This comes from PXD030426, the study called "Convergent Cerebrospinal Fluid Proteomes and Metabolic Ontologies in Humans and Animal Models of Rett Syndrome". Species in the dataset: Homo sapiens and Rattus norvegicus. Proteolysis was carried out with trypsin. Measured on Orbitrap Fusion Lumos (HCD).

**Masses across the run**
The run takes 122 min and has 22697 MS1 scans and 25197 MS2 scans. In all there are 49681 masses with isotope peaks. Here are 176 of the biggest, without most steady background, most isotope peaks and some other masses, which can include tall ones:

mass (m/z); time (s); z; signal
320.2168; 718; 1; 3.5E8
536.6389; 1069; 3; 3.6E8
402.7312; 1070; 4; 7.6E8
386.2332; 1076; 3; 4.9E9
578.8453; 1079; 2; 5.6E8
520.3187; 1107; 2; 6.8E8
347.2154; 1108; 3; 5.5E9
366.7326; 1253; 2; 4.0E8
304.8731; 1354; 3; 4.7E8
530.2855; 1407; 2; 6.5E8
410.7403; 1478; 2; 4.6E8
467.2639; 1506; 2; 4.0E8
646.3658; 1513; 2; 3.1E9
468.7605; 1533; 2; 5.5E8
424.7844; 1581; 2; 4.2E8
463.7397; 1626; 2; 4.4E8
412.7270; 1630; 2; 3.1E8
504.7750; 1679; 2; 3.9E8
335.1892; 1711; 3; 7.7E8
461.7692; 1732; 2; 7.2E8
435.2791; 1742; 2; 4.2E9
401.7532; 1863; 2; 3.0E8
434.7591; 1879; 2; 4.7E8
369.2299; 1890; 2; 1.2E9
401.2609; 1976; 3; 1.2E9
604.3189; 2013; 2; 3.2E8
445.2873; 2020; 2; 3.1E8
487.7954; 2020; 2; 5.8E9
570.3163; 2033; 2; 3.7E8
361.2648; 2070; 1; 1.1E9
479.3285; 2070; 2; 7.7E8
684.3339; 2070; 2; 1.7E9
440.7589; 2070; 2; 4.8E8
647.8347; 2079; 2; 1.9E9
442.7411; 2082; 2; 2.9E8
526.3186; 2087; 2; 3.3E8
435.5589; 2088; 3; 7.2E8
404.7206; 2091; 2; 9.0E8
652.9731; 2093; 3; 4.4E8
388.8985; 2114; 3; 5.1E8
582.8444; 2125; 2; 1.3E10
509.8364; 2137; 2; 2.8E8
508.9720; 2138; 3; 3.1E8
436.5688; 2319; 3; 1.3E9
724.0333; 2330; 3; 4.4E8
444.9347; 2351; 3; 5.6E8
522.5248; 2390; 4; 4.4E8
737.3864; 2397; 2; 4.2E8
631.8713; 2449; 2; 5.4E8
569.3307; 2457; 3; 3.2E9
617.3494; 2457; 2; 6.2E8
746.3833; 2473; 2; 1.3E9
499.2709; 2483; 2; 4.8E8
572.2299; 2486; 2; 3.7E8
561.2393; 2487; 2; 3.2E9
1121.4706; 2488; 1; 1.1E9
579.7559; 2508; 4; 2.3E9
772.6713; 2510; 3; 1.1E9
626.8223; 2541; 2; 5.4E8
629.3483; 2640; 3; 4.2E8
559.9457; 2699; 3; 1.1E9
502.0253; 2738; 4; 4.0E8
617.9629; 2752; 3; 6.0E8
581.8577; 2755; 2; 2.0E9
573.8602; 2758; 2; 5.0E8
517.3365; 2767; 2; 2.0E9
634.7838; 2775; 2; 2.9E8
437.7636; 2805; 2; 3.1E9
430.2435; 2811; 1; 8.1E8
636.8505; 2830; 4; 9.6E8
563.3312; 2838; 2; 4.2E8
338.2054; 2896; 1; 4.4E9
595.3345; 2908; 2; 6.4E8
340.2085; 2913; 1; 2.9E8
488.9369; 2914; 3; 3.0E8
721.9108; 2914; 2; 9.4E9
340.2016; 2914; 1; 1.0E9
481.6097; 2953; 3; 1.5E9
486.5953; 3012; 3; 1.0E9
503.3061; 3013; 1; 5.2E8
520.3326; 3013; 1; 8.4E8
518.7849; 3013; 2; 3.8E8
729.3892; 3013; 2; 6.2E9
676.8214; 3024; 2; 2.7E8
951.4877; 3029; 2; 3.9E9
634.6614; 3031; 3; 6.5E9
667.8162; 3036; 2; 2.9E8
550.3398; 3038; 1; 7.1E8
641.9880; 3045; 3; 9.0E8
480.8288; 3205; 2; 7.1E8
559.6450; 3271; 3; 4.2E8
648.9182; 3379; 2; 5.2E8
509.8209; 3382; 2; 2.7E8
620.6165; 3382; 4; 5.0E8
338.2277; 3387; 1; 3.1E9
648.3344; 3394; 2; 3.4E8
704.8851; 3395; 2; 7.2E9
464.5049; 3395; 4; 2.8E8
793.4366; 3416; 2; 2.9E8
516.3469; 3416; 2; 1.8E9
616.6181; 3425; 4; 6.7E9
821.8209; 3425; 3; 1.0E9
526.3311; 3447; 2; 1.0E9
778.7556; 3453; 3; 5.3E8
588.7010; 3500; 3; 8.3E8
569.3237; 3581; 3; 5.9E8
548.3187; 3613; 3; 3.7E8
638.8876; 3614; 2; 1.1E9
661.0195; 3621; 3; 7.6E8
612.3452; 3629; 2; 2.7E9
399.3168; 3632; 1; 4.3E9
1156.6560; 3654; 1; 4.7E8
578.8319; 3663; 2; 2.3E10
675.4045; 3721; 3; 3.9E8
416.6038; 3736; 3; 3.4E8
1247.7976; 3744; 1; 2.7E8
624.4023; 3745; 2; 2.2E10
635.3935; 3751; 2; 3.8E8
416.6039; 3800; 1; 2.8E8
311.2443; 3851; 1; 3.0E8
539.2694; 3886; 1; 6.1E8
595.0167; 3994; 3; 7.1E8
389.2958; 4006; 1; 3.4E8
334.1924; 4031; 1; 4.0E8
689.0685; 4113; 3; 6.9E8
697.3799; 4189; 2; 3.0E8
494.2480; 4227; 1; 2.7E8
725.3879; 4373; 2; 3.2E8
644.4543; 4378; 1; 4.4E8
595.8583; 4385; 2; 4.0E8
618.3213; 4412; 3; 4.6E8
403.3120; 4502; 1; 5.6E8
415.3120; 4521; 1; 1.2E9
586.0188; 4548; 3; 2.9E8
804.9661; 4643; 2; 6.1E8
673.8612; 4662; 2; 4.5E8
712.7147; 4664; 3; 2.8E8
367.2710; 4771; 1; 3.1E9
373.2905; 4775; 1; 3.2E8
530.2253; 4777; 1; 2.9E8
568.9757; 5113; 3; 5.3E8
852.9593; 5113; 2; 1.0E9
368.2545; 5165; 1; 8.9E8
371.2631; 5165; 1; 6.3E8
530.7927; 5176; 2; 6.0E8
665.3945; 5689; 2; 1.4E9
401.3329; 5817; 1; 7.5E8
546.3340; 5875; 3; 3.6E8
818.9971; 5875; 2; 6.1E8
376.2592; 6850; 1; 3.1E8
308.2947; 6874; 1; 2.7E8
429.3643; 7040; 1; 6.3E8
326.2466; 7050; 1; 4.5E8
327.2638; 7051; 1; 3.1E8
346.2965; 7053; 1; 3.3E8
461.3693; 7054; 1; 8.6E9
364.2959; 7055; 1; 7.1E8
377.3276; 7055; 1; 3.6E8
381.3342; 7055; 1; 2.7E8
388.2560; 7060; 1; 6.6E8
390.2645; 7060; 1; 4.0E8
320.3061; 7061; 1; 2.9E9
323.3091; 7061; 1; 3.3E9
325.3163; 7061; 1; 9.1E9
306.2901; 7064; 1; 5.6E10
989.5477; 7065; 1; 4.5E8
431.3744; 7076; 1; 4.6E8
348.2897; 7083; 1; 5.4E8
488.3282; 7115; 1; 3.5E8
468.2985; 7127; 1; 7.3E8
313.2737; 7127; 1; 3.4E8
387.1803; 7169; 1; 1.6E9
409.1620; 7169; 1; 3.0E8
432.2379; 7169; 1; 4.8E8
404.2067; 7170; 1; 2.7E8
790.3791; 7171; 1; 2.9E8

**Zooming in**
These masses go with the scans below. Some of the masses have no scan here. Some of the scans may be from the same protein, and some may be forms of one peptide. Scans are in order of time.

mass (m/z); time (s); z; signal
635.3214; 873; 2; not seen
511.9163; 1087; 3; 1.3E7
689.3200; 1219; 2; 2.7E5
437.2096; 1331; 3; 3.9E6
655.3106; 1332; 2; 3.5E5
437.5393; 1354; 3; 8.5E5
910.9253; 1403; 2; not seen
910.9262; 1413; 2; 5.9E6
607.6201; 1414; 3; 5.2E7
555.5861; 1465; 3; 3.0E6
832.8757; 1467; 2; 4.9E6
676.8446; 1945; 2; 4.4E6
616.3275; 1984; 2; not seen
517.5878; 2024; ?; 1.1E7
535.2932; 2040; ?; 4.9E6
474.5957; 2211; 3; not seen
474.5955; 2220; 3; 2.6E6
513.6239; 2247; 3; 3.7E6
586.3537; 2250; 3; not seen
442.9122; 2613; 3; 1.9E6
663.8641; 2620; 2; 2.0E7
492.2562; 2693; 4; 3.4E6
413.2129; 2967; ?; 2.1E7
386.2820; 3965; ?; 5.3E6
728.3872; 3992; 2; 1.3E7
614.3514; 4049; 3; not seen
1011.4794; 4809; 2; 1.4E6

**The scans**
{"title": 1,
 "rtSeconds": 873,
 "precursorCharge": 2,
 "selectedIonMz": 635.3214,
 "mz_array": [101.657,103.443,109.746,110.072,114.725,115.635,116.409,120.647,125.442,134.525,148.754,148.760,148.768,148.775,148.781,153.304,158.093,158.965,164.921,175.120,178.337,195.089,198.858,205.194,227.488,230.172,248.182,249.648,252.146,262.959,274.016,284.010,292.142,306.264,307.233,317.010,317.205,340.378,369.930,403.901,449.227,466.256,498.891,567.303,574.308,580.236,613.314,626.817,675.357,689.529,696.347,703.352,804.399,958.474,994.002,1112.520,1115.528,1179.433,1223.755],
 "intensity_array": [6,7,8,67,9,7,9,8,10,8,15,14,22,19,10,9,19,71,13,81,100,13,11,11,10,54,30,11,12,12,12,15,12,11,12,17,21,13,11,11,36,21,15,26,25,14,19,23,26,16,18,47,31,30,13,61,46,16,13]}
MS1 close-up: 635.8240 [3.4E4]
Leading candidate: [TMT6plex]-SQEETPGHR (99%)
Protein: Neurosecretory protein VGF (VGF, O15240, Homo sapiens)
Explained peaks:
y1: 175.120
H immonium: 110.072
intact tag: 230.172
b4: 703.352
y4-NH3: 449.227
b5: 804.399
b7: 958.474
a4: 675.357
y5: 567.303
b3: 574.308
precursor-NH3^2+: 626.817
b1: 317.205
y4: 466.256
y1-NH3: 158.093
y6: 696.347
internal PGH: 292.142

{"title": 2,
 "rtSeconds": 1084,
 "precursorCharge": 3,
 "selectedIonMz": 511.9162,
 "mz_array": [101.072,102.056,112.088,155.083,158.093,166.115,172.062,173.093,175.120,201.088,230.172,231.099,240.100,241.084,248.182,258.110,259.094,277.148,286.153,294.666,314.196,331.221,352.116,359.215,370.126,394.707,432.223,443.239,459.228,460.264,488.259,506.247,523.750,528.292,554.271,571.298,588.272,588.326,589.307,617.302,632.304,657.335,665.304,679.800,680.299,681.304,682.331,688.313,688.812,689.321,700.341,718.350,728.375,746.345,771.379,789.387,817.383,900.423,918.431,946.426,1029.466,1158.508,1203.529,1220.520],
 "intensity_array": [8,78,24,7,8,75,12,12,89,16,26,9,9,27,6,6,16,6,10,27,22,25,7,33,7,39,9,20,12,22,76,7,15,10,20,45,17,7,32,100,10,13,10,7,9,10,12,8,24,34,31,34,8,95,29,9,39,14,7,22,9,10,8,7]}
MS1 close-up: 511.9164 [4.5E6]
Leading candidate: [TMT6plex]-EEEEAEQERR (99%)
Protein: Neurosecretory protein VGF (VGF, O15240, Homo sapiens)
Explained peaks:
b3: 617.302
b4: 746.345
y1: 175.120
E immonium: 102.056
b2: 488.259
y2^2+: 166.115
y4-NH3: 571.298
y6^2+: 394.707
b5: 817.383
a4: 718.350
b1: 359.215
a3: 589.307
y5-NH3: 700.341
y6-NH3: 771.379
internal EE-H2O: 241.084
y4^2+: 294.666
intact tag: 230.172
y2: 331.221
R-NH3 immonium: 112.088
y2-NH3: 314.196
y3: 460.264
b6: 946.426
y3-NH3: 443.239
y9^2+: 588.272
internal EE: 259.094
internal EA: 201.088
y8^2+: 523.750
y7-NH3: 900.423
y7^2+: 459.228
internal EA-CO: 173.093
y4-NH3^2+: 286.153
y9-NH3: 1158.508
a5: 789.387
internal EE-CO: 231.099
internal EQ-H2O: 240.100
y8-NH3: 1029.466
b8: 1203.529
Q immonium: 101.072
y1-NH3: 158.093
a6: 918.431
y4: 588.326
precursor-NH3^3+: 506.247
internal EQ: 258.110

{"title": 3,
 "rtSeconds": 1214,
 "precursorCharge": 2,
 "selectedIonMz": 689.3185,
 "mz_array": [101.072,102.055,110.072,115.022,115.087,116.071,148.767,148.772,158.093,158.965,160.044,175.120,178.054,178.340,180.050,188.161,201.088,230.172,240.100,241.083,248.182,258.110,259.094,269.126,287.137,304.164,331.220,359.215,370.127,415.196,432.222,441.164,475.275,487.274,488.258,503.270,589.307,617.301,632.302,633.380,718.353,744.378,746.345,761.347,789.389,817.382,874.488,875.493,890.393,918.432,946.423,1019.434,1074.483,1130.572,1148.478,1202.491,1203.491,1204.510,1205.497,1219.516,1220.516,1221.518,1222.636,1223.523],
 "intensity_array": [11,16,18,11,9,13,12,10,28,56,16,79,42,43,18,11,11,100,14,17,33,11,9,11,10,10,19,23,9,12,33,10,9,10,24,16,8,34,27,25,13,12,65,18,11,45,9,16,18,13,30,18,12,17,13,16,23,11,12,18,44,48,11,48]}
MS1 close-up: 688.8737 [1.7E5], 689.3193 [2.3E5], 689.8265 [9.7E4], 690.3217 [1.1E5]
Against scan 2, this peptide measures about 156.10 Da lighter. The peaks in common include that scan's b1, b2, b3, b4, b5, b6 and y1. Moved by the same mass: scan 2's y3 to 304.164 (y2 here), y4 to 432.222 (y3 here).
Leading candidate: [TMT6plex]-EEEEAEQER (99%)
Protein: Neurosecretory protein VGF (VGF, O15240, Homo sapiens)
Explained peaks:
intact tag: 230.172
y1: 175.120
b4: 746.345
b5: 817.382
b3: 617.301
y3: 432.222
b6: 946.423
y1-NH3: 158.093
y5: 632.302
b2: 488.258
b1: 359.215
a1: 331.220
y8: 1019.434
y7: 890.393
y6: 761.347
E immonium: 102.055
a6: 918.432
a4: 718.353
y3-NH3: 415.196
b7: 1074.483
Q immonium: 101.072
a5: 789.389
y2-NH3: 287.137
y2: 304.164
a3: 589.307

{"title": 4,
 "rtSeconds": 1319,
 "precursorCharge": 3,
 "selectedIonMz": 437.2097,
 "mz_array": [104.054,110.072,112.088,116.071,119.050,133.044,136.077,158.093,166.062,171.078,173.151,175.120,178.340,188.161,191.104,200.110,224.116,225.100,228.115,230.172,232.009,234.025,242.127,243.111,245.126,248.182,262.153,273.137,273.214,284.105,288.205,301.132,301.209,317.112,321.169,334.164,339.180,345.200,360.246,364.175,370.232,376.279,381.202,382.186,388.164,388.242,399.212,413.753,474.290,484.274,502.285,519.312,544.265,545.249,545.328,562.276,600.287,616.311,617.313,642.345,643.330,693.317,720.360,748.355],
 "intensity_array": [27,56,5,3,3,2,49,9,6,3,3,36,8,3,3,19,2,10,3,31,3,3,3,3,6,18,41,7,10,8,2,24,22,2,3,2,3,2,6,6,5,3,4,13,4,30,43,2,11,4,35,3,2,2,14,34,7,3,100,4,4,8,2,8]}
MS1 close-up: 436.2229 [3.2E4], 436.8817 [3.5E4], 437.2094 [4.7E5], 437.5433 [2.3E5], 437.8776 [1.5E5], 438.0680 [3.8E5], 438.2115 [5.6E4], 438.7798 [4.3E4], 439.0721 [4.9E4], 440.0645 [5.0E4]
Leading candidate: [TMT6plex]-ASNDMYHSR (99%)
Protein: Cystatin-C (CST3, P01034, Homo sapiens)
Explained peaks:
b4: 617.313
H immonium: 110.072
Y immonium: 136.077
y3: 399.212
y2: 262.153
y1: 175.120
b3: 502.285
y4: 562.276
intact tag: 230.172
b2: 388.242
M immonium: 104.054
internal YH: 301.132
b1: 301.209
y3^2+: 200.110
y3-NH3: 382.186
a3: 474.290
internal HS: 225.100
a1: 273.214
y1-NH3: 158.093
y5: 693.317
b5: 748.355
internal YH-CO: 273.137
b4-NH3: 600.287
a2: 360.246
y2-NH3: 245.126
b2-H2O: 370.232
R-NH3 immonium: 112.088
internal YHS: 388.164
y3-H2O: 381.202
b3-H2O: 484.274
y3-H2O^2+: 191.104
a5: 720.360
internal SND: 317.112
y4-NH3: 545.249
y4-H2O: 544.265

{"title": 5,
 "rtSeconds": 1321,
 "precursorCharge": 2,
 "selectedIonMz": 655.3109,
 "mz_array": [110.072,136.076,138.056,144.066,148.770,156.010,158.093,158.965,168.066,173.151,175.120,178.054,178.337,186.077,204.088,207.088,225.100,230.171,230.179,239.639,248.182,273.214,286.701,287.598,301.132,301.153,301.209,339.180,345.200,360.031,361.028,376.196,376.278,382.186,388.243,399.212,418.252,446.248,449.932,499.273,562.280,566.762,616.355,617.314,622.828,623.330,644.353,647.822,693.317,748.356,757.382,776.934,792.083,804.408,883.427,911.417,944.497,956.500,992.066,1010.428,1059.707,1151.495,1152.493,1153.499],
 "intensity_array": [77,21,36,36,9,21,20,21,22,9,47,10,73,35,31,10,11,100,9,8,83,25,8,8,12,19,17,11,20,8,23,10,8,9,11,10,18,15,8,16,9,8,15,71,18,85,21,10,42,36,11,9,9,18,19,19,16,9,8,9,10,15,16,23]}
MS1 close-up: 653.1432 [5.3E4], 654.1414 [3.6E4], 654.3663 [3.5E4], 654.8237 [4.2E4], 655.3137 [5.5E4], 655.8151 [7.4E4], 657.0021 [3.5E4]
Same neutral mass as scan 4, in a different charge state and at about the same time. The peaks in common include scan 4's b1, b2, b4, b5, y1, y3, y4 and y5.
Leading candidate: [TMT6plex]-ASNDMYHSR (99%)
Protein: Cystatin-C (CST3, P01034, Homo sapiens)
Explained peaks:
intact tag: 230.171
H immonium: 110.072
b4: 617.314
y1: 175.120
y5: 693.317
b5: 748.356
a1: 273.214
Y immonium: 136.076
y1-NH3: 158.093
a6: 883.427
b6: 911.417
b1: 301.209
b2: 388.243
y3: 399.212
y3-NH3: 382.186
y4: 562.280

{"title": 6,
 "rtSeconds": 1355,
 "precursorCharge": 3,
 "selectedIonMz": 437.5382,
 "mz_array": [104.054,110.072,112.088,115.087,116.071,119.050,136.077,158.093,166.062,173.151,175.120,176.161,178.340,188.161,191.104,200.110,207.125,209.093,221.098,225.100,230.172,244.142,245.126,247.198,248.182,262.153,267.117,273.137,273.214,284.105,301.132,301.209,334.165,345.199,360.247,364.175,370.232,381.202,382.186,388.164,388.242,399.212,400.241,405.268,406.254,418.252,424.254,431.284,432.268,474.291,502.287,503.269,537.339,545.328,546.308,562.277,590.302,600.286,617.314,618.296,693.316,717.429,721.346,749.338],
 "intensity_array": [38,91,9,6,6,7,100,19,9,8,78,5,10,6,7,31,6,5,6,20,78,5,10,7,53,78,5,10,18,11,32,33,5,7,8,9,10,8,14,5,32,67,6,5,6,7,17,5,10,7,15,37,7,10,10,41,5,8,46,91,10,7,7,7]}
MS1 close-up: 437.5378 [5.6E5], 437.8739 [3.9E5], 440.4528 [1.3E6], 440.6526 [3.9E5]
Relative to scan 4, the neutral mass is about 0.99 Da heavier. The peaks in common include that scan's b1, b2, y1, y2, y3, y3^2+, y4 and y5. Shifted by that mass: scan 4's b3 to 503.269, b4 to 618.296, b5 to 749.338.
Leading candidate: [TMT6plex]-ASN[Deamidated]DMYHSR (95%)
Protein: Cystatin-C (CST3, P01034, Homo sapiens)
Explained peaks:
Y immonium: 136.077
H immonium: 110.072
b4: 618.296
y2: 262.153
y1: 175.120
intact tag: 230.172
y3: 399.212
y4: 562.277
M immonium: 104.054
b3: 503.269
b1: 301.209
b2: 388.242
internal YH: 301.132
y3^2+: 200.110
internal HS: 225.100
y1-NH3: 158.093
a1: 273.214
y3-NH3: 382.186
internal YH-CO: 273.137
b2-H2O: 370.232
y2-NH3: 245.126
y5: 693.316
R-NH3 immonium: 112.088
a2: 360.247
y3-H2O: 381.202
b4-H2O: 600.286
a5: 721.346
y3-H2O^2+: 191.104
b5: 749.338
y2-H2O: 244.142
internal YHS: 388.164
a4: 590.302

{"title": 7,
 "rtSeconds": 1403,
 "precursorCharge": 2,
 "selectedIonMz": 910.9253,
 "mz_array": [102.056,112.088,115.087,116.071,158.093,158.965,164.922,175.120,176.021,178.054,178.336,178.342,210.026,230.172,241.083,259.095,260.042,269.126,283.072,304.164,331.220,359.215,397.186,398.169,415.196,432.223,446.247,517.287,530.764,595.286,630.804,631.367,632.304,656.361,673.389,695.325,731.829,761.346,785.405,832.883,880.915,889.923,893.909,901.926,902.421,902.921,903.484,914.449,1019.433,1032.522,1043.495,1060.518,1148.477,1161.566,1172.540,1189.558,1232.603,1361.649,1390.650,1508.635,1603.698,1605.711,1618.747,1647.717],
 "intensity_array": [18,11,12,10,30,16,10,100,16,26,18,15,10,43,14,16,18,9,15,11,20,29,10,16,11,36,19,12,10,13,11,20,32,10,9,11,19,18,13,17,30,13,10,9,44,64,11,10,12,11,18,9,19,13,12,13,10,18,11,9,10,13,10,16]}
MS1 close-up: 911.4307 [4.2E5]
Relative to scan 3, the neutral mass is about 443.21 Da heavier. The peaks in common include scan 3's b1, y1, y2, y3, y5, y6 and y8. Shifted by that mass: that scan's b3 to 1060.518 (b7 here), b4 to 1189.558 (b8 here).
Leading candidate: [TMT6plex]-ESAREEEEAEQER (99%)
Protein: Neurosecretory protein VGF (VGF, O15240, Homo sapiens)
Explained peaks:
y1: 175.120
precursor-NH3^2+ M+1: 902.921
precursor-NH3^2+: 902.421
intact tag: 230.172
y3: 432.223
y5: 632.304
y1-NH3: 158.093
b1: 359.215
a1: 331.220
b2: 446.247
y12^2+: 731.829
y9: 1148.477
y6: 761.346
b7-NH3: 1043.495
E immonium: 102.056
internal EE: 259.095
internal EE-H2O: 241.083
b5-NH3: 785.405
a8: 1161.566
b8^2+: 595.286
b8: 1189.558
b8-NH3: 1172.540
y8: 1019.433
b3: 517.287
R-NH3 immonium: 112.088
b10^2+: 695.325
y2: 304.164
b9^2+: 630.804
a7: 1032.522
y3-NH3: 415.196
b6-NH3: 914.449
b4-NH3: 656.361
b7^2+: 530.764
b4: 673.389
b7: 1060.518
precursor-H2O^2+: 901.926

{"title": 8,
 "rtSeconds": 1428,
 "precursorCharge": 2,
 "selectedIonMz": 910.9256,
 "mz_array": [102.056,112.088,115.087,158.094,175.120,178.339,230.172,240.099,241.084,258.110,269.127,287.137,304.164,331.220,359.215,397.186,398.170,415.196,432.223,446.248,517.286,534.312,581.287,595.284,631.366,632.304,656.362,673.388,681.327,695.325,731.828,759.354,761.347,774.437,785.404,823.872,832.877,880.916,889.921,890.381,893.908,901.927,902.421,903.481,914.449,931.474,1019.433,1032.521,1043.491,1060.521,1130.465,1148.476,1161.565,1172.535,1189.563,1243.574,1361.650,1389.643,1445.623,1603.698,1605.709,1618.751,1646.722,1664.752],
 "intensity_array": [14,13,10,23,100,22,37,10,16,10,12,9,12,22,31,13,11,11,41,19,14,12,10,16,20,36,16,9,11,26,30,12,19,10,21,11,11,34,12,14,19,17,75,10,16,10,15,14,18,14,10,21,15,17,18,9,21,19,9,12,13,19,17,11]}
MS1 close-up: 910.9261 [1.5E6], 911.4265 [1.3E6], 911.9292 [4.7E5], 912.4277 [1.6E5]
Same precursor as scan 7 and at about the same time. Shared peaks include scan 7's y1, y2, y3, y5, y6, y8, y9 and y12^2+.
Leading candidate: [TMT6plex]-ESAREEEEAEQER (99%)
Protein: Neurosecretory protein VGF (VGF, O15240, Homo sapiens)
Explained peaks:
y1: 175.120
precursor-NH3^2+: 902.421
y3: 432.223
intact tag: 230.172
y5: 632.304
b1: 359.215
y12^2+: 731.828
b10^2+: 695.325
y1-NH3: 158.094
a1: 331.220
y9: 1148.476
b5-NH3: 785.404
a10: 1361.650
y6: 761.347
b2: 446.248
b10: 1389.643
b8: 1189.563
b7-NH3: 1043.491
b8-NH3: 1172.535
precursor-H2O^2+: 901.927
b6-NH3: 914.449
b8^2+: 595.284
b4-NH3: 656.362
a8: 1161.565
y8: 1019.433
b3: 517.286
b7: 1060.521
a7: 1032.521
E immonium: 102.056
R-NH3 immonium: 112.088
b11^2+: 759.354
y2: 304.164
b12^2+: 823.872
y3-NH3: 415.196
a6: 903.481
internal EQ: 258.110
y9-H2O: 1130.465
internal EQ-H2O: 240.099
b6: 931.474
y12-NH3: 1445.623
y2-NH3: 287.137
b9-NH3: 1243.574
b4: 673.388

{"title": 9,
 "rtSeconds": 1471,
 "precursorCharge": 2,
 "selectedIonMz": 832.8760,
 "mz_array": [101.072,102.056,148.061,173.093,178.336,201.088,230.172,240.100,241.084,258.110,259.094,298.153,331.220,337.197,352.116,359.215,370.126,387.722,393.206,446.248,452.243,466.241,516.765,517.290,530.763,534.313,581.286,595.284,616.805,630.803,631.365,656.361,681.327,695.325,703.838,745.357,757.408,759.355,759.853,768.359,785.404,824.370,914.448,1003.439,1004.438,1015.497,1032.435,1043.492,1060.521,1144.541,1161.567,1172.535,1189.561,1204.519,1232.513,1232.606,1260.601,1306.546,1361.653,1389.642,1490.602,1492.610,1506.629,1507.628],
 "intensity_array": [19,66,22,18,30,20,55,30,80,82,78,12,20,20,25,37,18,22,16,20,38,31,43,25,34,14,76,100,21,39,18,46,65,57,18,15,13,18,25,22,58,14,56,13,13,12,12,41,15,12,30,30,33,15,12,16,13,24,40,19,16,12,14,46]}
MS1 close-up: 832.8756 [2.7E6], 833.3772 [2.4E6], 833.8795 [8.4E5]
Relative to scan 7, the neutral mass is about 156.10 Da lighter. The peaks in common include scan 7's b2, b3, b7, b7^2+, b8, b8^2+, b9^2+ and b10^2+. Moved by the same mass: scan 7's y2 to 148.061 (y1 here).
Leading candidate: [TMT6plex]-ESAREEEEAEQE (99%)
Protein: Neurosecretory protein VGF (VGF, O15240, Homo sapiens)
Explained peaks:
b8^2+: 595.284
y2-H2O: 258.110
y2-NH3: 259.094
E immonium: 102.056
b5-NH3: 785.404
b10^2+: 695.325
b6-NH3: 914.448
intact tag: 230.172
b4-NH3: 656.361
b7-NH3: 1043.492
a10: 1361.653
b9^2+: 630.803
b1: 359.215
b7^2+: 530.763
b8: 1189.561
b6^2+: 466.241
a8: 1161.567
b8-NH3: 1172.535
b11^2+ M+1: 759.853
b3: 517.290
y11: 1306.546
y1: 148.061
b2: 446.248
a1: 331.220
internal EA: 201.088
Q immonium: 101.072
b10: 1389.642
b11^2+: 759.355
internal EA-CO: 173.093
a9: 1232.606
b7: 1060.521
precursor-NH3^2+: 824.370
b9: 1260.601

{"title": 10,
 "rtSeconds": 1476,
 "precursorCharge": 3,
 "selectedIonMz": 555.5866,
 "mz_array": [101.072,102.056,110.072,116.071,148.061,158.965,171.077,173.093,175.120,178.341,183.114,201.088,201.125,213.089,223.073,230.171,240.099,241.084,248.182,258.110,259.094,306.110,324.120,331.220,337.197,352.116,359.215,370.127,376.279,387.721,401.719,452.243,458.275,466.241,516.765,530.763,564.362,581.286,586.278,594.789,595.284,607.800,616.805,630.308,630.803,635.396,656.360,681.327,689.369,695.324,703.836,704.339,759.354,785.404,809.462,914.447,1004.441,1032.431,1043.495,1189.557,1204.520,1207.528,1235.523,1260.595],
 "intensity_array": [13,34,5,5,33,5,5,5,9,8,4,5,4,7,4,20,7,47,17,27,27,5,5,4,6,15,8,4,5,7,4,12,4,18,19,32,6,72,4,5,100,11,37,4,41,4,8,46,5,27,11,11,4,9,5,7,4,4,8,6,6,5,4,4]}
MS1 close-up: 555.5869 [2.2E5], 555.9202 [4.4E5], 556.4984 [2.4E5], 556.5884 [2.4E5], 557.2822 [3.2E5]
Same neutral mass as scan 9, at another charge and at about the same time. Recurring here: that scan's b7^2+, b8, b8^2+, b9, b9^2+, b10^2+, b11^2+ and y1.
Leading candidate: [TMT6plex]-ESAREEEEAEQE (99%)
Protein: Neurosecretory protein VGF (VGF, O15240, Homo sapiens)
Explained peaks:
b8^2+: 595.284
b9^2+: 630.803
E immonium: 102.056
y1: 148.061
b7^2+: 530.763
b10^2+: 695.324
y2-NH3: 259.094
y2-H2O: 258.110
intact tag: 230.171
b6^2+: 466.241
Q immonium: 101.072
b5-NH3: 785.404
b7-NH3: 1043.495
b1: 359.215
b4-NH3: 656.360
b6-NH3: 914.447
b4^2+: 337.197
b8: 1189.557
internal EA-CO: 173.093
internal EA: 201.088
b9: 1260.595
b11^2+: 759.354
b5^2+: 401.719
b8-H2O^2+: 586.278
a1: 331.220

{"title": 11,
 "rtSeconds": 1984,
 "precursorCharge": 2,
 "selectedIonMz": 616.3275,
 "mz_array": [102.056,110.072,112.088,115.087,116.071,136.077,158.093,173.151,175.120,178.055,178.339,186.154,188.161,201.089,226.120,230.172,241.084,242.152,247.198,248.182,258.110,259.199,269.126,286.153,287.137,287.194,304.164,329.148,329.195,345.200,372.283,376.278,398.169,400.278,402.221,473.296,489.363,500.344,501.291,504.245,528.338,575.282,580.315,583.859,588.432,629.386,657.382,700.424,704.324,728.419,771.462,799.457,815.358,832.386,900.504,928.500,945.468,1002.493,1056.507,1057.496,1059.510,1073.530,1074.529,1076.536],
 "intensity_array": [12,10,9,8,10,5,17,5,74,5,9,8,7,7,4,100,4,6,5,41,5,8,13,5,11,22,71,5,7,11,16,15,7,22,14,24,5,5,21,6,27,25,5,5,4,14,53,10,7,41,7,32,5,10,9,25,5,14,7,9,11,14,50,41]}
Leading candidate: [TMT6plex]-GLQEAAEER (99%)
Protein: Neurosecretory protein VGF (VGF, O15240, Homo sapiens)
Explained peaks:
intact tag: 230.172
y1: 175.120
y2: 304.164
b4: 657.382
b5: 728.419
b6: 799.457
b3: 528.338
b7: 928.500
y5: 575.282
b2: 400.278
b1: 287.194
y1-NH3: 158.093
a2: 372.283
a4: 629.386
E immonium: 102.056
y2-NH3: 287.137
y7: 832.386
a5: 700.424
R-NH3 immonium: 112.088
a7: 900.504
a1: 259.199
internal EA: 201.089
y6: 704.324
a6: 771.462
y4: 504.245
internal LQ: 242.152
a3: 500.344
y2-H2O: 286.153
y7-NH3: 815.358
internal QEA: 329.148
y8: 945.468
internal QE: 258.110

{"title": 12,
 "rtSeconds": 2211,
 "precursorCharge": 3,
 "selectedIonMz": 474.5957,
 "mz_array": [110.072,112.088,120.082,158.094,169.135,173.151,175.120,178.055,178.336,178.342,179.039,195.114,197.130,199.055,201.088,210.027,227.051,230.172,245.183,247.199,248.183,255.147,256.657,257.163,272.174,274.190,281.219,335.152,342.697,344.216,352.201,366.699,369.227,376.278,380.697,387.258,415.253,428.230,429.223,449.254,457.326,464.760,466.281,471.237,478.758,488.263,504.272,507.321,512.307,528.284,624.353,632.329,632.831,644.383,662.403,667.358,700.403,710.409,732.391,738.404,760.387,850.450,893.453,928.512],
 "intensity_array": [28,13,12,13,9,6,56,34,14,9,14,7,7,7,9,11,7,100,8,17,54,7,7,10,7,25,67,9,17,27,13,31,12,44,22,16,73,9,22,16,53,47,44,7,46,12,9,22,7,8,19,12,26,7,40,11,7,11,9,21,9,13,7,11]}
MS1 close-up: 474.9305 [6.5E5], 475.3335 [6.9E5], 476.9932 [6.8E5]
Leading candidate: [TMT6plex]-NAPPEPVPPPR with a sodium ion in place of a proton (+21.982 Da); the site is not settled (90%)
Protein: Neurosecretory protein VGF (VGF, O15240, Homo sapiens)
Explained peaks:
intact tag: 230.172
b2: 415.253
y1: 175.120
y4: 466.281
y6: 662.403
b1: 344.216
a2: 387.258
y4-NH3: 449.254
y3-NH3: 352.201
y1-NH3: 158.094
R-NH3 immonium: 112.088
y3: 369.227
a5: 732.391
b5: 760.387
y9^2+: 504.272
b3: 512.307
y2: 272.174
y2-NH3: 255.147
y8-NH3: 893.453

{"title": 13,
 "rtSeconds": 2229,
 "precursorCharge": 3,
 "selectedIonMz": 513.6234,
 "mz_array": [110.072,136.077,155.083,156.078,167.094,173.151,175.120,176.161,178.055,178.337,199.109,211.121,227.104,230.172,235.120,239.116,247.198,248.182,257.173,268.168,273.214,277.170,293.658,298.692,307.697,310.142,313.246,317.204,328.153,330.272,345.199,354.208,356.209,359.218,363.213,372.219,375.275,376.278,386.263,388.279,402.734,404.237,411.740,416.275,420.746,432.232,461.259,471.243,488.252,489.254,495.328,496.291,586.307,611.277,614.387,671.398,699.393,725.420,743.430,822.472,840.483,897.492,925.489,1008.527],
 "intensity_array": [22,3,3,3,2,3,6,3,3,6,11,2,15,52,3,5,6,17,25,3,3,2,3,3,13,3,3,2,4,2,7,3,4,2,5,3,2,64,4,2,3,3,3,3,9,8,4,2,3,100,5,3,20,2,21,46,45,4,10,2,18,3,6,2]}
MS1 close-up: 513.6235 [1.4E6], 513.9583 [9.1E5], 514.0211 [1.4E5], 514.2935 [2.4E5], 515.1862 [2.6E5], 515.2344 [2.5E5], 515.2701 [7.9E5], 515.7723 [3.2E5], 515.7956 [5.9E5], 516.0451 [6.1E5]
Leading candidate: [TMT6plex]-DSGPLPETHK[TMT6plex] (99%)
Protein: Neurosecretory protein VGF (VGF, O15240, Homo sapiens)
Explained peaks:
b3: 489.254
y1: 376.278
intact tag: 230.172
a5: 671.398
b5: 699.393
y2^2+: 257.173
H immonium: 110.072
y3: 614.387
b4: 586.307
y5: 840.483
internal PE: 227.104
y3^2+: 307.697
internal PE-CO: 199.109
y4: 743.430
y5^2+: 420.746
b2: 432.232
b1: 345.199
b7: 925.489
y4-H2O^2+: 363.213
internal TH: 239.116
y2-H2O: 495.328
internal PET: 328.153
a3: 461.259
y4-H2O: 725.420
internal GPL: 268.168
a7: 897.492
y5-H2O^2+: 411.740
y4^2+: 372.219
internal GP: 155.083
a2: 404.237
y3-H2O^2+: 298.692
internal PET-H2O: 310.142
a1: 317.204
internal TH-CO: 211.121
b8-H2O: 1008.527
b3-H2O: 471.243
y5-H2O: 822.472

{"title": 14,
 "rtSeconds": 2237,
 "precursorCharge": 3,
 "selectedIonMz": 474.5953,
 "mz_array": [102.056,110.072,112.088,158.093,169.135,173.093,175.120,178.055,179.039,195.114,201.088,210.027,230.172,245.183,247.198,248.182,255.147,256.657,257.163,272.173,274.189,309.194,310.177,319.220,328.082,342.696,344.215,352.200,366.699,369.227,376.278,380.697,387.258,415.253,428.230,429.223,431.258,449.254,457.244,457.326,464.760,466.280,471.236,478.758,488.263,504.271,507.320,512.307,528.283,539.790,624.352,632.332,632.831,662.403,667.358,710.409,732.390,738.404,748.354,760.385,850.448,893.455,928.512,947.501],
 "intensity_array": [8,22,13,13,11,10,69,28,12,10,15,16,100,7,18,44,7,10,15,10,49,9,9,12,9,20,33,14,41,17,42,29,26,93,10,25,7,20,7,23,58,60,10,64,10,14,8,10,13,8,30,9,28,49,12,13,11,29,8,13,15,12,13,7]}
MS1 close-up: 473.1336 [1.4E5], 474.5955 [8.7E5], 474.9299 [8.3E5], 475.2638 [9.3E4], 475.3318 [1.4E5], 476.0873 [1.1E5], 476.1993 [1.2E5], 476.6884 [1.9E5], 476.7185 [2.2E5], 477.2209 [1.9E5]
Same precursor as scan 12 and at about the same time. The peaks in common include scan 12's b3, b5, y1, y2, y3, y4, y6 and y9^2+.
Leading candidate: [TMT6plex]-NAPPEPVPPPR + a sodium ion in place of a proton (+21.982 Da) (site open) (90%)
Protein: Neurosecretory protein VGF (VGF, O15240, Homo sapiens)
Explained peaks:
intact tag: 230.172
b2: 415.253
y1: 175.120
y4: 466.280
y6: 662.403
b1: 344.215
a2: 387.258
y4-NH3: 449.254
y3: 369.227
y3-NH3: 352.200
y9^2+: 504.271
b5: 760.385
y1-NH3: 158.093
R-NH3 immonium: 112.088
y8-NH3: 893.455
a5: 732.390
y2: 272.173
b3: 512.307
y10^2+: 539.790
y2-NH3: 255.147

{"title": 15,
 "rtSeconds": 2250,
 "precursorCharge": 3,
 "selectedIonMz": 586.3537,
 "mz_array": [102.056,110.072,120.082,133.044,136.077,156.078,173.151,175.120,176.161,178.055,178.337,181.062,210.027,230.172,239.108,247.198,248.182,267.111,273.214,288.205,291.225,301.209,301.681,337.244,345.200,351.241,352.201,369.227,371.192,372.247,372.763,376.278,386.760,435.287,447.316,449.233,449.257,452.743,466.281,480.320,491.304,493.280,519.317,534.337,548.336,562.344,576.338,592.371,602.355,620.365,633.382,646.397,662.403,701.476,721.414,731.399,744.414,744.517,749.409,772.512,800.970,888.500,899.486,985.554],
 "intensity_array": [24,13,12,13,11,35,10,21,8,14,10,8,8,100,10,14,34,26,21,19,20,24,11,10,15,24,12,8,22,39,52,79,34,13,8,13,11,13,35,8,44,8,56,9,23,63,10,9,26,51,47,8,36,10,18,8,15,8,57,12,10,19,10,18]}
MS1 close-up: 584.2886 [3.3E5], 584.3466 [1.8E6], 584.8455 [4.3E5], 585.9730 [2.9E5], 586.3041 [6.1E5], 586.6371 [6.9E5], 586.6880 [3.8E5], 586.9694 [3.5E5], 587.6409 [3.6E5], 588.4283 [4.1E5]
Compared with scan 12, this peptide measures about 335.27 Da heavier. Shared peaks include that scan's y1, y3, y4 and y6.
Leading candidate: [TMT6plex]-K[TMT6plex]NAPPEPVPPPR (99%)
Protein: Neurosecretory protein VGF (VGF, O15240, Homo sapiens)
Explained peaks:
intact tag: 230.172
y6: 662.403
y4: 466.281
b3^2+: 386.760
E immonium: 102.056
b2^2+: 351.241
b6^2+: 548.336
y1: 175.120
y8: 888.500
y9: 985.554
b4^2+: 435.287
y3-NH3: 352.201
b3: 772.512
y4-NH3: 449.257
b2: 701.476
y3: 369.227
b8^2+: 646.397
y9^2+: 493.280
a3: 744.517

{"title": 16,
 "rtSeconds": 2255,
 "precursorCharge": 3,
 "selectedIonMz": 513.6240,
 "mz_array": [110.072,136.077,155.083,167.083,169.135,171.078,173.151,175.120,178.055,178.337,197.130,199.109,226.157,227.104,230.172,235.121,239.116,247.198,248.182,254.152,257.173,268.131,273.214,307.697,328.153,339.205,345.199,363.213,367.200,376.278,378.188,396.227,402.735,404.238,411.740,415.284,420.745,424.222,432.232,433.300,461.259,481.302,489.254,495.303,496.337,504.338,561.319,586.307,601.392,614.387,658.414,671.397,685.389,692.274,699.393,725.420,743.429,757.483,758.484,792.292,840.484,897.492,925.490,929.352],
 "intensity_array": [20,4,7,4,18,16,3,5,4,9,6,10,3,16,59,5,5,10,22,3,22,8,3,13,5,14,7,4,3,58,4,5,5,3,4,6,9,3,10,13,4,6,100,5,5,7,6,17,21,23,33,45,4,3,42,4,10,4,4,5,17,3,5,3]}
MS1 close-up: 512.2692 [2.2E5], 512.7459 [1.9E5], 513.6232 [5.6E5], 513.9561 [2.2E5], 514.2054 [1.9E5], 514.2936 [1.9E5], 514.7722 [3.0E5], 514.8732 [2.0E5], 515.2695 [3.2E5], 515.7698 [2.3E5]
The same precursor as scan 13 and at about the same time. Recurring here: that scan's b7, y1, y2^2+, y3, y3^2+, y4, y5 and y5^2+.
Leading candidate: [TMT6plex]-DSGPLPETHK[TMT6plex] (99%)
Protein: Neurosecretory protein VGF (VGF, O15240, Homo sapiens)
Explained peaks:
b3: 489.254
intact tag: 230.172
y1: 376.278
a5: 671.397
b5: 699.393
y3: 614.387
y2^2+: 257.173
H immonium: 110.072
b4: 586.307
y5: 840.484
internal PE: 227.104
y3^2+: 307.697
y4: 743.429
internal PE-CO: 199.109
b2: 432.232
y5^2+: 420.745
internal GP: 155.083
b1: 345.199
b7: 925.490
internal TH: 239.116
internal PET: 328.153
a3: 461.259
y4-H2O: 725.420
y4-H2O^2+: 363.213
y5-H2O^2+: 411.740
a2: 404.238
a7: 897.492

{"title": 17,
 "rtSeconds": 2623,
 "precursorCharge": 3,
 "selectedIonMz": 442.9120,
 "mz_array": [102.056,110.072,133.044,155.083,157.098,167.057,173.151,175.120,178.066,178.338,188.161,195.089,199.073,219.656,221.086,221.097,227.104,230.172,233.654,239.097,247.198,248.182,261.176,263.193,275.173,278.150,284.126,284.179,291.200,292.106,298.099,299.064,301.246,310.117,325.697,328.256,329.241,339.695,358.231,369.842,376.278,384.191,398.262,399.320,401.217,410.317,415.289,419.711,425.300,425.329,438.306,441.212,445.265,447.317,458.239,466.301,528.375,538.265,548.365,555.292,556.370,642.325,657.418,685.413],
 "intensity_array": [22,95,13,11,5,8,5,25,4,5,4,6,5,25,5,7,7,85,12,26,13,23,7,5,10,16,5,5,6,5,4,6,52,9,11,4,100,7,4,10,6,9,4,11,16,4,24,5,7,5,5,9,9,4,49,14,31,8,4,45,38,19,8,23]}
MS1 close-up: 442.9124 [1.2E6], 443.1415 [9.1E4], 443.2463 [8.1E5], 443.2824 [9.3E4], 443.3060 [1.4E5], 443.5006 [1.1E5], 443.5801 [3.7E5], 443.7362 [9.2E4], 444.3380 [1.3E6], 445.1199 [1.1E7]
Leading candidate: [TMT6plex]-VNLESPGPER (99%)
Protein: Neurosecretory protein VGF (VGF, O15240, Homo sapiens)
Explained peaks:
b1: 329.241
intact tag: 230.172
a1: 301.246
y4: 458.239
y5: 555.292
b3: 556.370
a3: 528.375
y1: 175.120
a2: 415.289
b4: 685.413
E immonium: 102.056
y6: 642.325
y5^2+: 278.150
y3: 401.217
internal PG: 155.083
y3-NH3: 384.191
y4-NH3: 441.212
y5-NH3: 538.265
a4: 657.418
internal PE: 227.104
internal GPE: 284.126

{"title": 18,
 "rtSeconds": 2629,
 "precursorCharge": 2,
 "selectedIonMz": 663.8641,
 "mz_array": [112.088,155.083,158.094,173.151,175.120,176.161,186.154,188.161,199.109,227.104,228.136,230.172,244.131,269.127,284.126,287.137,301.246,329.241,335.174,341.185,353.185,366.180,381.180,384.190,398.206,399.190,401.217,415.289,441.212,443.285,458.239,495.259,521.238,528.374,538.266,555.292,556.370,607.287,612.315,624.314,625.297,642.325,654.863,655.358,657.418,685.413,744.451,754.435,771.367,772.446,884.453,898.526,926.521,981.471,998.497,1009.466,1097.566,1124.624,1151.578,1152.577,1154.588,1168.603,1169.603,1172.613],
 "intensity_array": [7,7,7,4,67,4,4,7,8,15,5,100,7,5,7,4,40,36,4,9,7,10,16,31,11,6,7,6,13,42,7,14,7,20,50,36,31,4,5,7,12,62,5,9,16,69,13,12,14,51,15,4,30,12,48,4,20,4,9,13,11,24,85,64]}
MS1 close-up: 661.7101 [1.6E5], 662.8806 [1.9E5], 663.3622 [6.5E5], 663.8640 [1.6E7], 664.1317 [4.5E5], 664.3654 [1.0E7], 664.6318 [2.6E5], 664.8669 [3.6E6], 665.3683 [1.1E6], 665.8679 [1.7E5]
Same neutral mass as scan 17, at another charge and at about the same time. The peaks in common include that scan's b1, b3, b4, y1, y3, y4, y5 and y6.
Leading candidate: [TMT6plex]-VNLESPGPER (99%)
Protein: Neurosecretory protein VGF (VGF, O15240, Homo sapiens)
Explained peaks:
intact tag: 230.172
b4: 685.413
y1: 175.120
y6: 642.325
b5: 772.446
y5-NH3: 538.266
y9: 998.497
b2: 443.285
a1: 301.246
b1: 329.241
y5: 555.292
b3: 556.370
y3-NH3: 384.190
b7: 926.521
a3: 528.374
a4: 657.418
internal PGPE: 381.180
internal PE: 227.104
y8: 884.453
y7: 771.367
y4-NH3: 441.212
a5: 744.451
b5-H2O: 754.435
y6-NH3: 625.297
y9-NH3: 981.471
precursor-NH3^2+: 655.358
internal PE-CO: 199.109
internal PG: 155.083
internal GPE: 284.126
y6-H2O: 624.314
y1-NH3: 158.094
R-NH3 immonium: 112.088
y3: 401.217
y4: 458.239
a2: 415.289
internal NL: 228.136
precursor-H2O^2+: 654.863
a7: 898.526
y2-NH3: 287.137

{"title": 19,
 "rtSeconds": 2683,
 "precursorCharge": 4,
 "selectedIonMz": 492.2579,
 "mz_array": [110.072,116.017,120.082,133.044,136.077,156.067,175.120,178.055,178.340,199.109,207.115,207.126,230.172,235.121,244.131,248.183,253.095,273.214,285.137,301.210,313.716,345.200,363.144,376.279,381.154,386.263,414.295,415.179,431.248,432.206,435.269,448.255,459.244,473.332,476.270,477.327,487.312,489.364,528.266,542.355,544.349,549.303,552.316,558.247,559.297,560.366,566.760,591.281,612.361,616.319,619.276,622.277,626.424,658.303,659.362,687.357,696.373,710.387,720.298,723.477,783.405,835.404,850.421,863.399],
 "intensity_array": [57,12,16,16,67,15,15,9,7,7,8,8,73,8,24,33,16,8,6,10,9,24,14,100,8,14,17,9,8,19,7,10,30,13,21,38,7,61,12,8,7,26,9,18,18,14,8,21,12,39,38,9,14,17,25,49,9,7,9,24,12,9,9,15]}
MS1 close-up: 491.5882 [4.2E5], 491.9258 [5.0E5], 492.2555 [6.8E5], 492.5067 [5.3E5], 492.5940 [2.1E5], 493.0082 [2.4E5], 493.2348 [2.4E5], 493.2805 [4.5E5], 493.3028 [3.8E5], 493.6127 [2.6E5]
Leading candidate: [TMT6plex]-DNC[Carbamidomethyl]PFHDQPHLK[TMT6plex] (99%)
Protein: Cystatin-C (CST3, P01034, Homo sapiens)
Explained peaks:
y1: 376.279
intact tag: 230.172
y2: 489.364
H immonium: 110.072
b3: 619.276
b2: 459.244
b1: 345.200
y4: 723.477
a3: 591.281
b7^2+: 558.247
C(cam) immonium: 133.044
F immonium: 120.082
b5: 863.399
y3: 626.424
y3^2+: 313.716
b8^2+: 622.277
y7^2+: 552.316
a5: 835.404
a2: 431.248
internal HDQ: 381.154

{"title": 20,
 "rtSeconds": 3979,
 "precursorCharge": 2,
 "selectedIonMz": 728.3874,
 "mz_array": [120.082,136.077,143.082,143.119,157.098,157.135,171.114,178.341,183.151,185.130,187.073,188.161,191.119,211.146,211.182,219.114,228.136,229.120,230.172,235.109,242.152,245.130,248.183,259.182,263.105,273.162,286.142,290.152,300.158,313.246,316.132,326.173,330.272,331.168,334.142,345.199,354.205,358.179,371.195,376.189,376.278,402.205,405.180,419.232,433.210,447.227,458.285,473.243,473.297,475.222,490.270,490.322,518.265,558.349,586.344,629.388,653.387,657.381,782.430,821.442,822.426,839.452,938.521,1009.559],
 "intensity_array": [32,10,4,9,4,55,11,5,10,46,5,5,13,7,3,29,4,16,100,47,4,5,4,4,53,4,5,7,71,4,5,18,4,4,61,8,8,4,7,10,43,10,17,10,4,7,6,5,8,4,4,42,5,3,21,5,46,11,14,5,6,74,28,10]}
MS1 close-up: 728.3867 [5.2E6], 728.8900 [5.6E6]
Leading candidate: ALDFAVGEYNK[TMT6plex] (99%)
Protein: Cystatin-C (CST3, P01034, Homo sapiens)
Explained peaks:
intact tag: 230.172
y5: 839.452
b3: 300.158
internal DFA: 334.142
a2: 157.135
internal DF: 263.105
internal DF-CO: 235.109
b2: 185.130
y3: 653.387
y1: 376.278
y2: 490.322
F immonium: 120.082
internal FA: 219.114
y6: 938.521
internal LD: 229.120
y4: 782.430
internal FA-CO: 191.119
internal AV: 171.114
a4: 419.232
y7: 1009.559
internal LDF: 376.189
Y immonium: 136.077
internal AV-CO: 143.119
y2-NH3: 473.297
b4: 447.227
y5-NH3: 822.426
internal VGE: 286.142
b5: 518.265
internal GE: 187.073
y5-H2O: 821.442
internal VG: 157.098
internal DFAV: 433.210
internal AVG: 228.136
a5: 490.270

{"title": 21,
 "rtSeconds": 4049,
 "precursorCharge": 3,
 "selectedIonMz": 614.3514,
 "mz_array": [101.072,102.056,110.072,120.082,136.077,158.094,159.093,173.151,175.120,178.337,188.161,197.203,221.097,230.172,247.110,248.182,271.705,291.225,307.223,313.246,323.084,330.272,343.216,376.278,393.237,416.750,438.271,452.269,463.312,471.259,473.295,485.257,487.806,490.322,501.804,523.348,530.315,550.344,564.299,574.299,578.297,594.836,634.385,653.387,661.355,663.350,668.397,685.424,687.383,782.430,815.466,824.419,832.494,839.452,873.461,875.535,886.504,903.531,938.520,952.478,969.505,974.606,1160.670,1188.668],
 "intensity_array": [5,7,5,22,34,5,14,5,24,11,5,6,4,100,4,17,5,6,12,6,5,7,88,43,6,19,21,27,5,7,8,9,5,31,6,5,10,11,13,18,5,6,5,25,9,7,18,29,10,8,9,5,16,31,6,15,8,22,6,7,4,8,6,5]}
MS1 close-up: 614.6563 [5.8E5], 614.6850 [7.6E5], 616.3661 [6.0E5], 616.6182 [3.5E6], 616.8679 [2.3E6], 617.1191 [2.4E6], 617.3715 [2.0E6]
Compared with scan 20, this peptide measures about 385.27 Da heavier. Shared peaks include that scan's y1, y2, y3, y4, y5 and y6. Shifted by that mass: scan 20's b3 to 685.424 (b4 here), b4 to 832.494 (b5 here), b5 to 903.531 (b6 here).
Leading candidate: [TMT6plex]-RALDFAVGEYNK[TMT6plex] (99%)
Protein: Cystatin-C (CST3, P01034, Homo sapiens)
Explained peaks:
intact tag: 230.172
b4^2+: 343.216
y1: 376.278
Y immonium: 136.077
y2: 490.322
y5: 839.452
b4: 685.424
b6^2+: 452.269
y3: 653.387
b6: 903.531
F immonium: 120.082
b5^2+: 416.750
b4-NH3: 668.397
b5: 832.494
a6: 875.535
b8^2+: 530.315
b5-NH3: 815.466
b6-NH3: 886.504
y4: 782.430
y2-NH3: 473.295
E immonium: 102.056
b9^2+: 594.836
a9: 1160.670
b7^2+: 501.804
y6: 938.520
b9: 1188.668

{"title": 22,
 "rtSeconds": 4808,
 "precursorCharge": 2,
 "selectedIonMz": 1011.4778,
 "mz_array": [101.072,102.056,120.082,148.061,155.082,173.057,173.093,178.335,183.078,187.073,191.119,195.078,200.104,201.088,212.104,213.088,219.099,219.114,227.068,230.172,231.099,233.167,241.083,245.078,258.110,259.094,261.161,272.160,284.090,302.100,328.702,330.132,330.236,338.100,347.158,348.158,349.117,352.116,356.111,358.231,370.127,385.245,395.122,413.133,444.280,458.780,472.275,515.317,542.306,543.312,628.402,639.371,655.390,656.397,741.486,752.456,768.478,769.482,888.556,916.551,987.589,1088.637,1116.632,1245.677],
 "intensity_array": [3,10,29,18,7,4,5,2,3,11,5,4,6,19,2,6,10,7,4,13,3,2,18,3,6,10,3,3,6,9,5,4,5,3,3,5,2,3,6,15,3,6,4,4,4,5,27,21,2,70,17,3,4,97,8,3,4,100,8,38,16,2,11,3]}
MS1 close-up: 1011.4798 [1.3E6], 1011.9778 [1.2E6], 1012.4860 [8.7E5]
Leading candidate: [TMT6plex]-QNALLFAEEEDGEAGAE (99%)
Protein: Neurosecretory protein VGF (VGF, O15240, Homo sapiens)
Explained peaks:
b5: 769.482
b4: 656.397
b3: 543.312
b6: 916.551
F immonium: 120.082
b2: 472.275
a3: 515.317
y2-H2O: 201.088
y1: 148.061
internal EE-H2O: 241.083
a4: 628.402
b7: 987.589
b1: 358.231
intact tag: 230.172
internal GE: 187.073
b8: 1116.632
E immonium: 102.056
y2: 219.099
internal EE: 259.094
internal EDG: 302.100
a5: 741.486
a6: 888.556
internal FA: 219.114
y3-H2O: 258.110
internal EDG-H2O: 284.090
internal AGA: 200.104
a1: 330.236
internal FAE: 348.158
internal FA-CO: 191.119
internal AEE: 330.132
a2: 444.280
internal ED-H2O: 227.068
internal DG: 173.057
b9: 1245.677
b5-NH3: 752.456
internal ED: 245.078
b4-NH3: 639.371
internal EE-CO: 231.099
y4: 347.158
internal LF: 261.161
Q immonium: 101.072
internal LF-CO: 233.167
a8: 1088.637

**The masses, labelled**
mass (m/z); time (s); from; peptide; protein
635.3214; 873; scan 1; [TMT6plex]-SQEETPGHR; VGF
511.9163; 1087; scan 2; [TMT6plex]-EEEEAEQERR; VGF
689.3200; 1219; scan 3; [TMT6plex]-EEEEAEQER; VGF
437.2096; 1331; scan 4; [TMT6plex]-ASNDMYHSR; CST3
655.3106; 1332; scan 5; [TMT6plex]-ASNDMYHSR; CST3
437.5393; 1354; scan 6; [TMT6plex]-ASN[Deamidated]DMYHSR; CST3
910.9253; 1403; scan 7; [TMT6plex]-ESAREEEEAEQER; VGF
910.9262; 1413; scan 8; [TMT6plex]-ESAREEEEAEQER; VGF
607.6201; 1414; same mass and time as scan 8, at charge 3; [TMT6plex]-ESAREEEEAEQER; VGF
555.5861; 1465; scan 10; [TMT6plex]-ESAREEEEAEQE; VGF
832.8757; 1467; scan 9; [TMT6plex]-ESAREEEEAEQE; VGF
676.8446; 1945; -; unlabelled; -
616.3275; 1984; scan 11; [TMT6plex]-GLQEAAEER; VGF
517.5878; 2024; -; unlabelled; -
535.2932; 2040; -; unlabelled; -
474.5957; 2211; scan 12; [TMT6plex]-NAPPEPVPPPR plus a sodium ion in place of a proton (+21.982 Da), site not determined; VGF
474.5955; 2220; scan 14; [TMT6plex]-NAPPEPVPPPR with a sodium ion in place of a proton (+21.982 Da) (unlocalised); VGF
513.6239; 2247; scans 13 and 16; [TMT6plex]-DSGPLPETHK[TMT6plex]; VGF
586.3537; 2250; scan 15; [TMT6plex]-K[TMT6plex]NAPPEPVPPPR; VGF
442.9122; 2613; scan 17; [TMT6plex]-VNLESPGPER; VGF
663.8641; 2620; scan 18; [TMT6plex]-VNLESPGPER; VGF
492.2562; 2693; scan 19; [TMT6plex]-DNC[Carbamidomethyl]PFHDQPHLK[TMT6plex]; CST3
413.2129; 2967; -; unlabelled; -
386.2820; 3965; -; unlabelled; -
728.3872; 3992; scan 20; ALDFAVGEYNK[TMT6plex]; CST3
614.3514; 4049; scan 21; [TMT6plex]-RALDFAVGEYNK[TMT6plex]; CST3
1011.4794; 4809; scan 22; [TMT6plex]-QNALLFAEEEDGEAGAE; VGF

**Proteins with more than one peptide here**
- Scans 1, 2, 3, 7, 8, 9, 10, 11, 12, 13, 14, 15, 16, 17, 18 and 22: 11 peptides of Neurosecretory protein VGF (VGF, O15240, Homo sapiens). These scans cover residues 195-204, 237-246, 350-372, 400-416, 420-428 and 484-495 of its 615 residues.
- Scans 4, 5, 6, 19, 20 and 21: 4 peptides of Cystatin-C (CST3, P01034, Homo sapiens). These scans cover residues 51-71 and 107-118 of its 146 residues.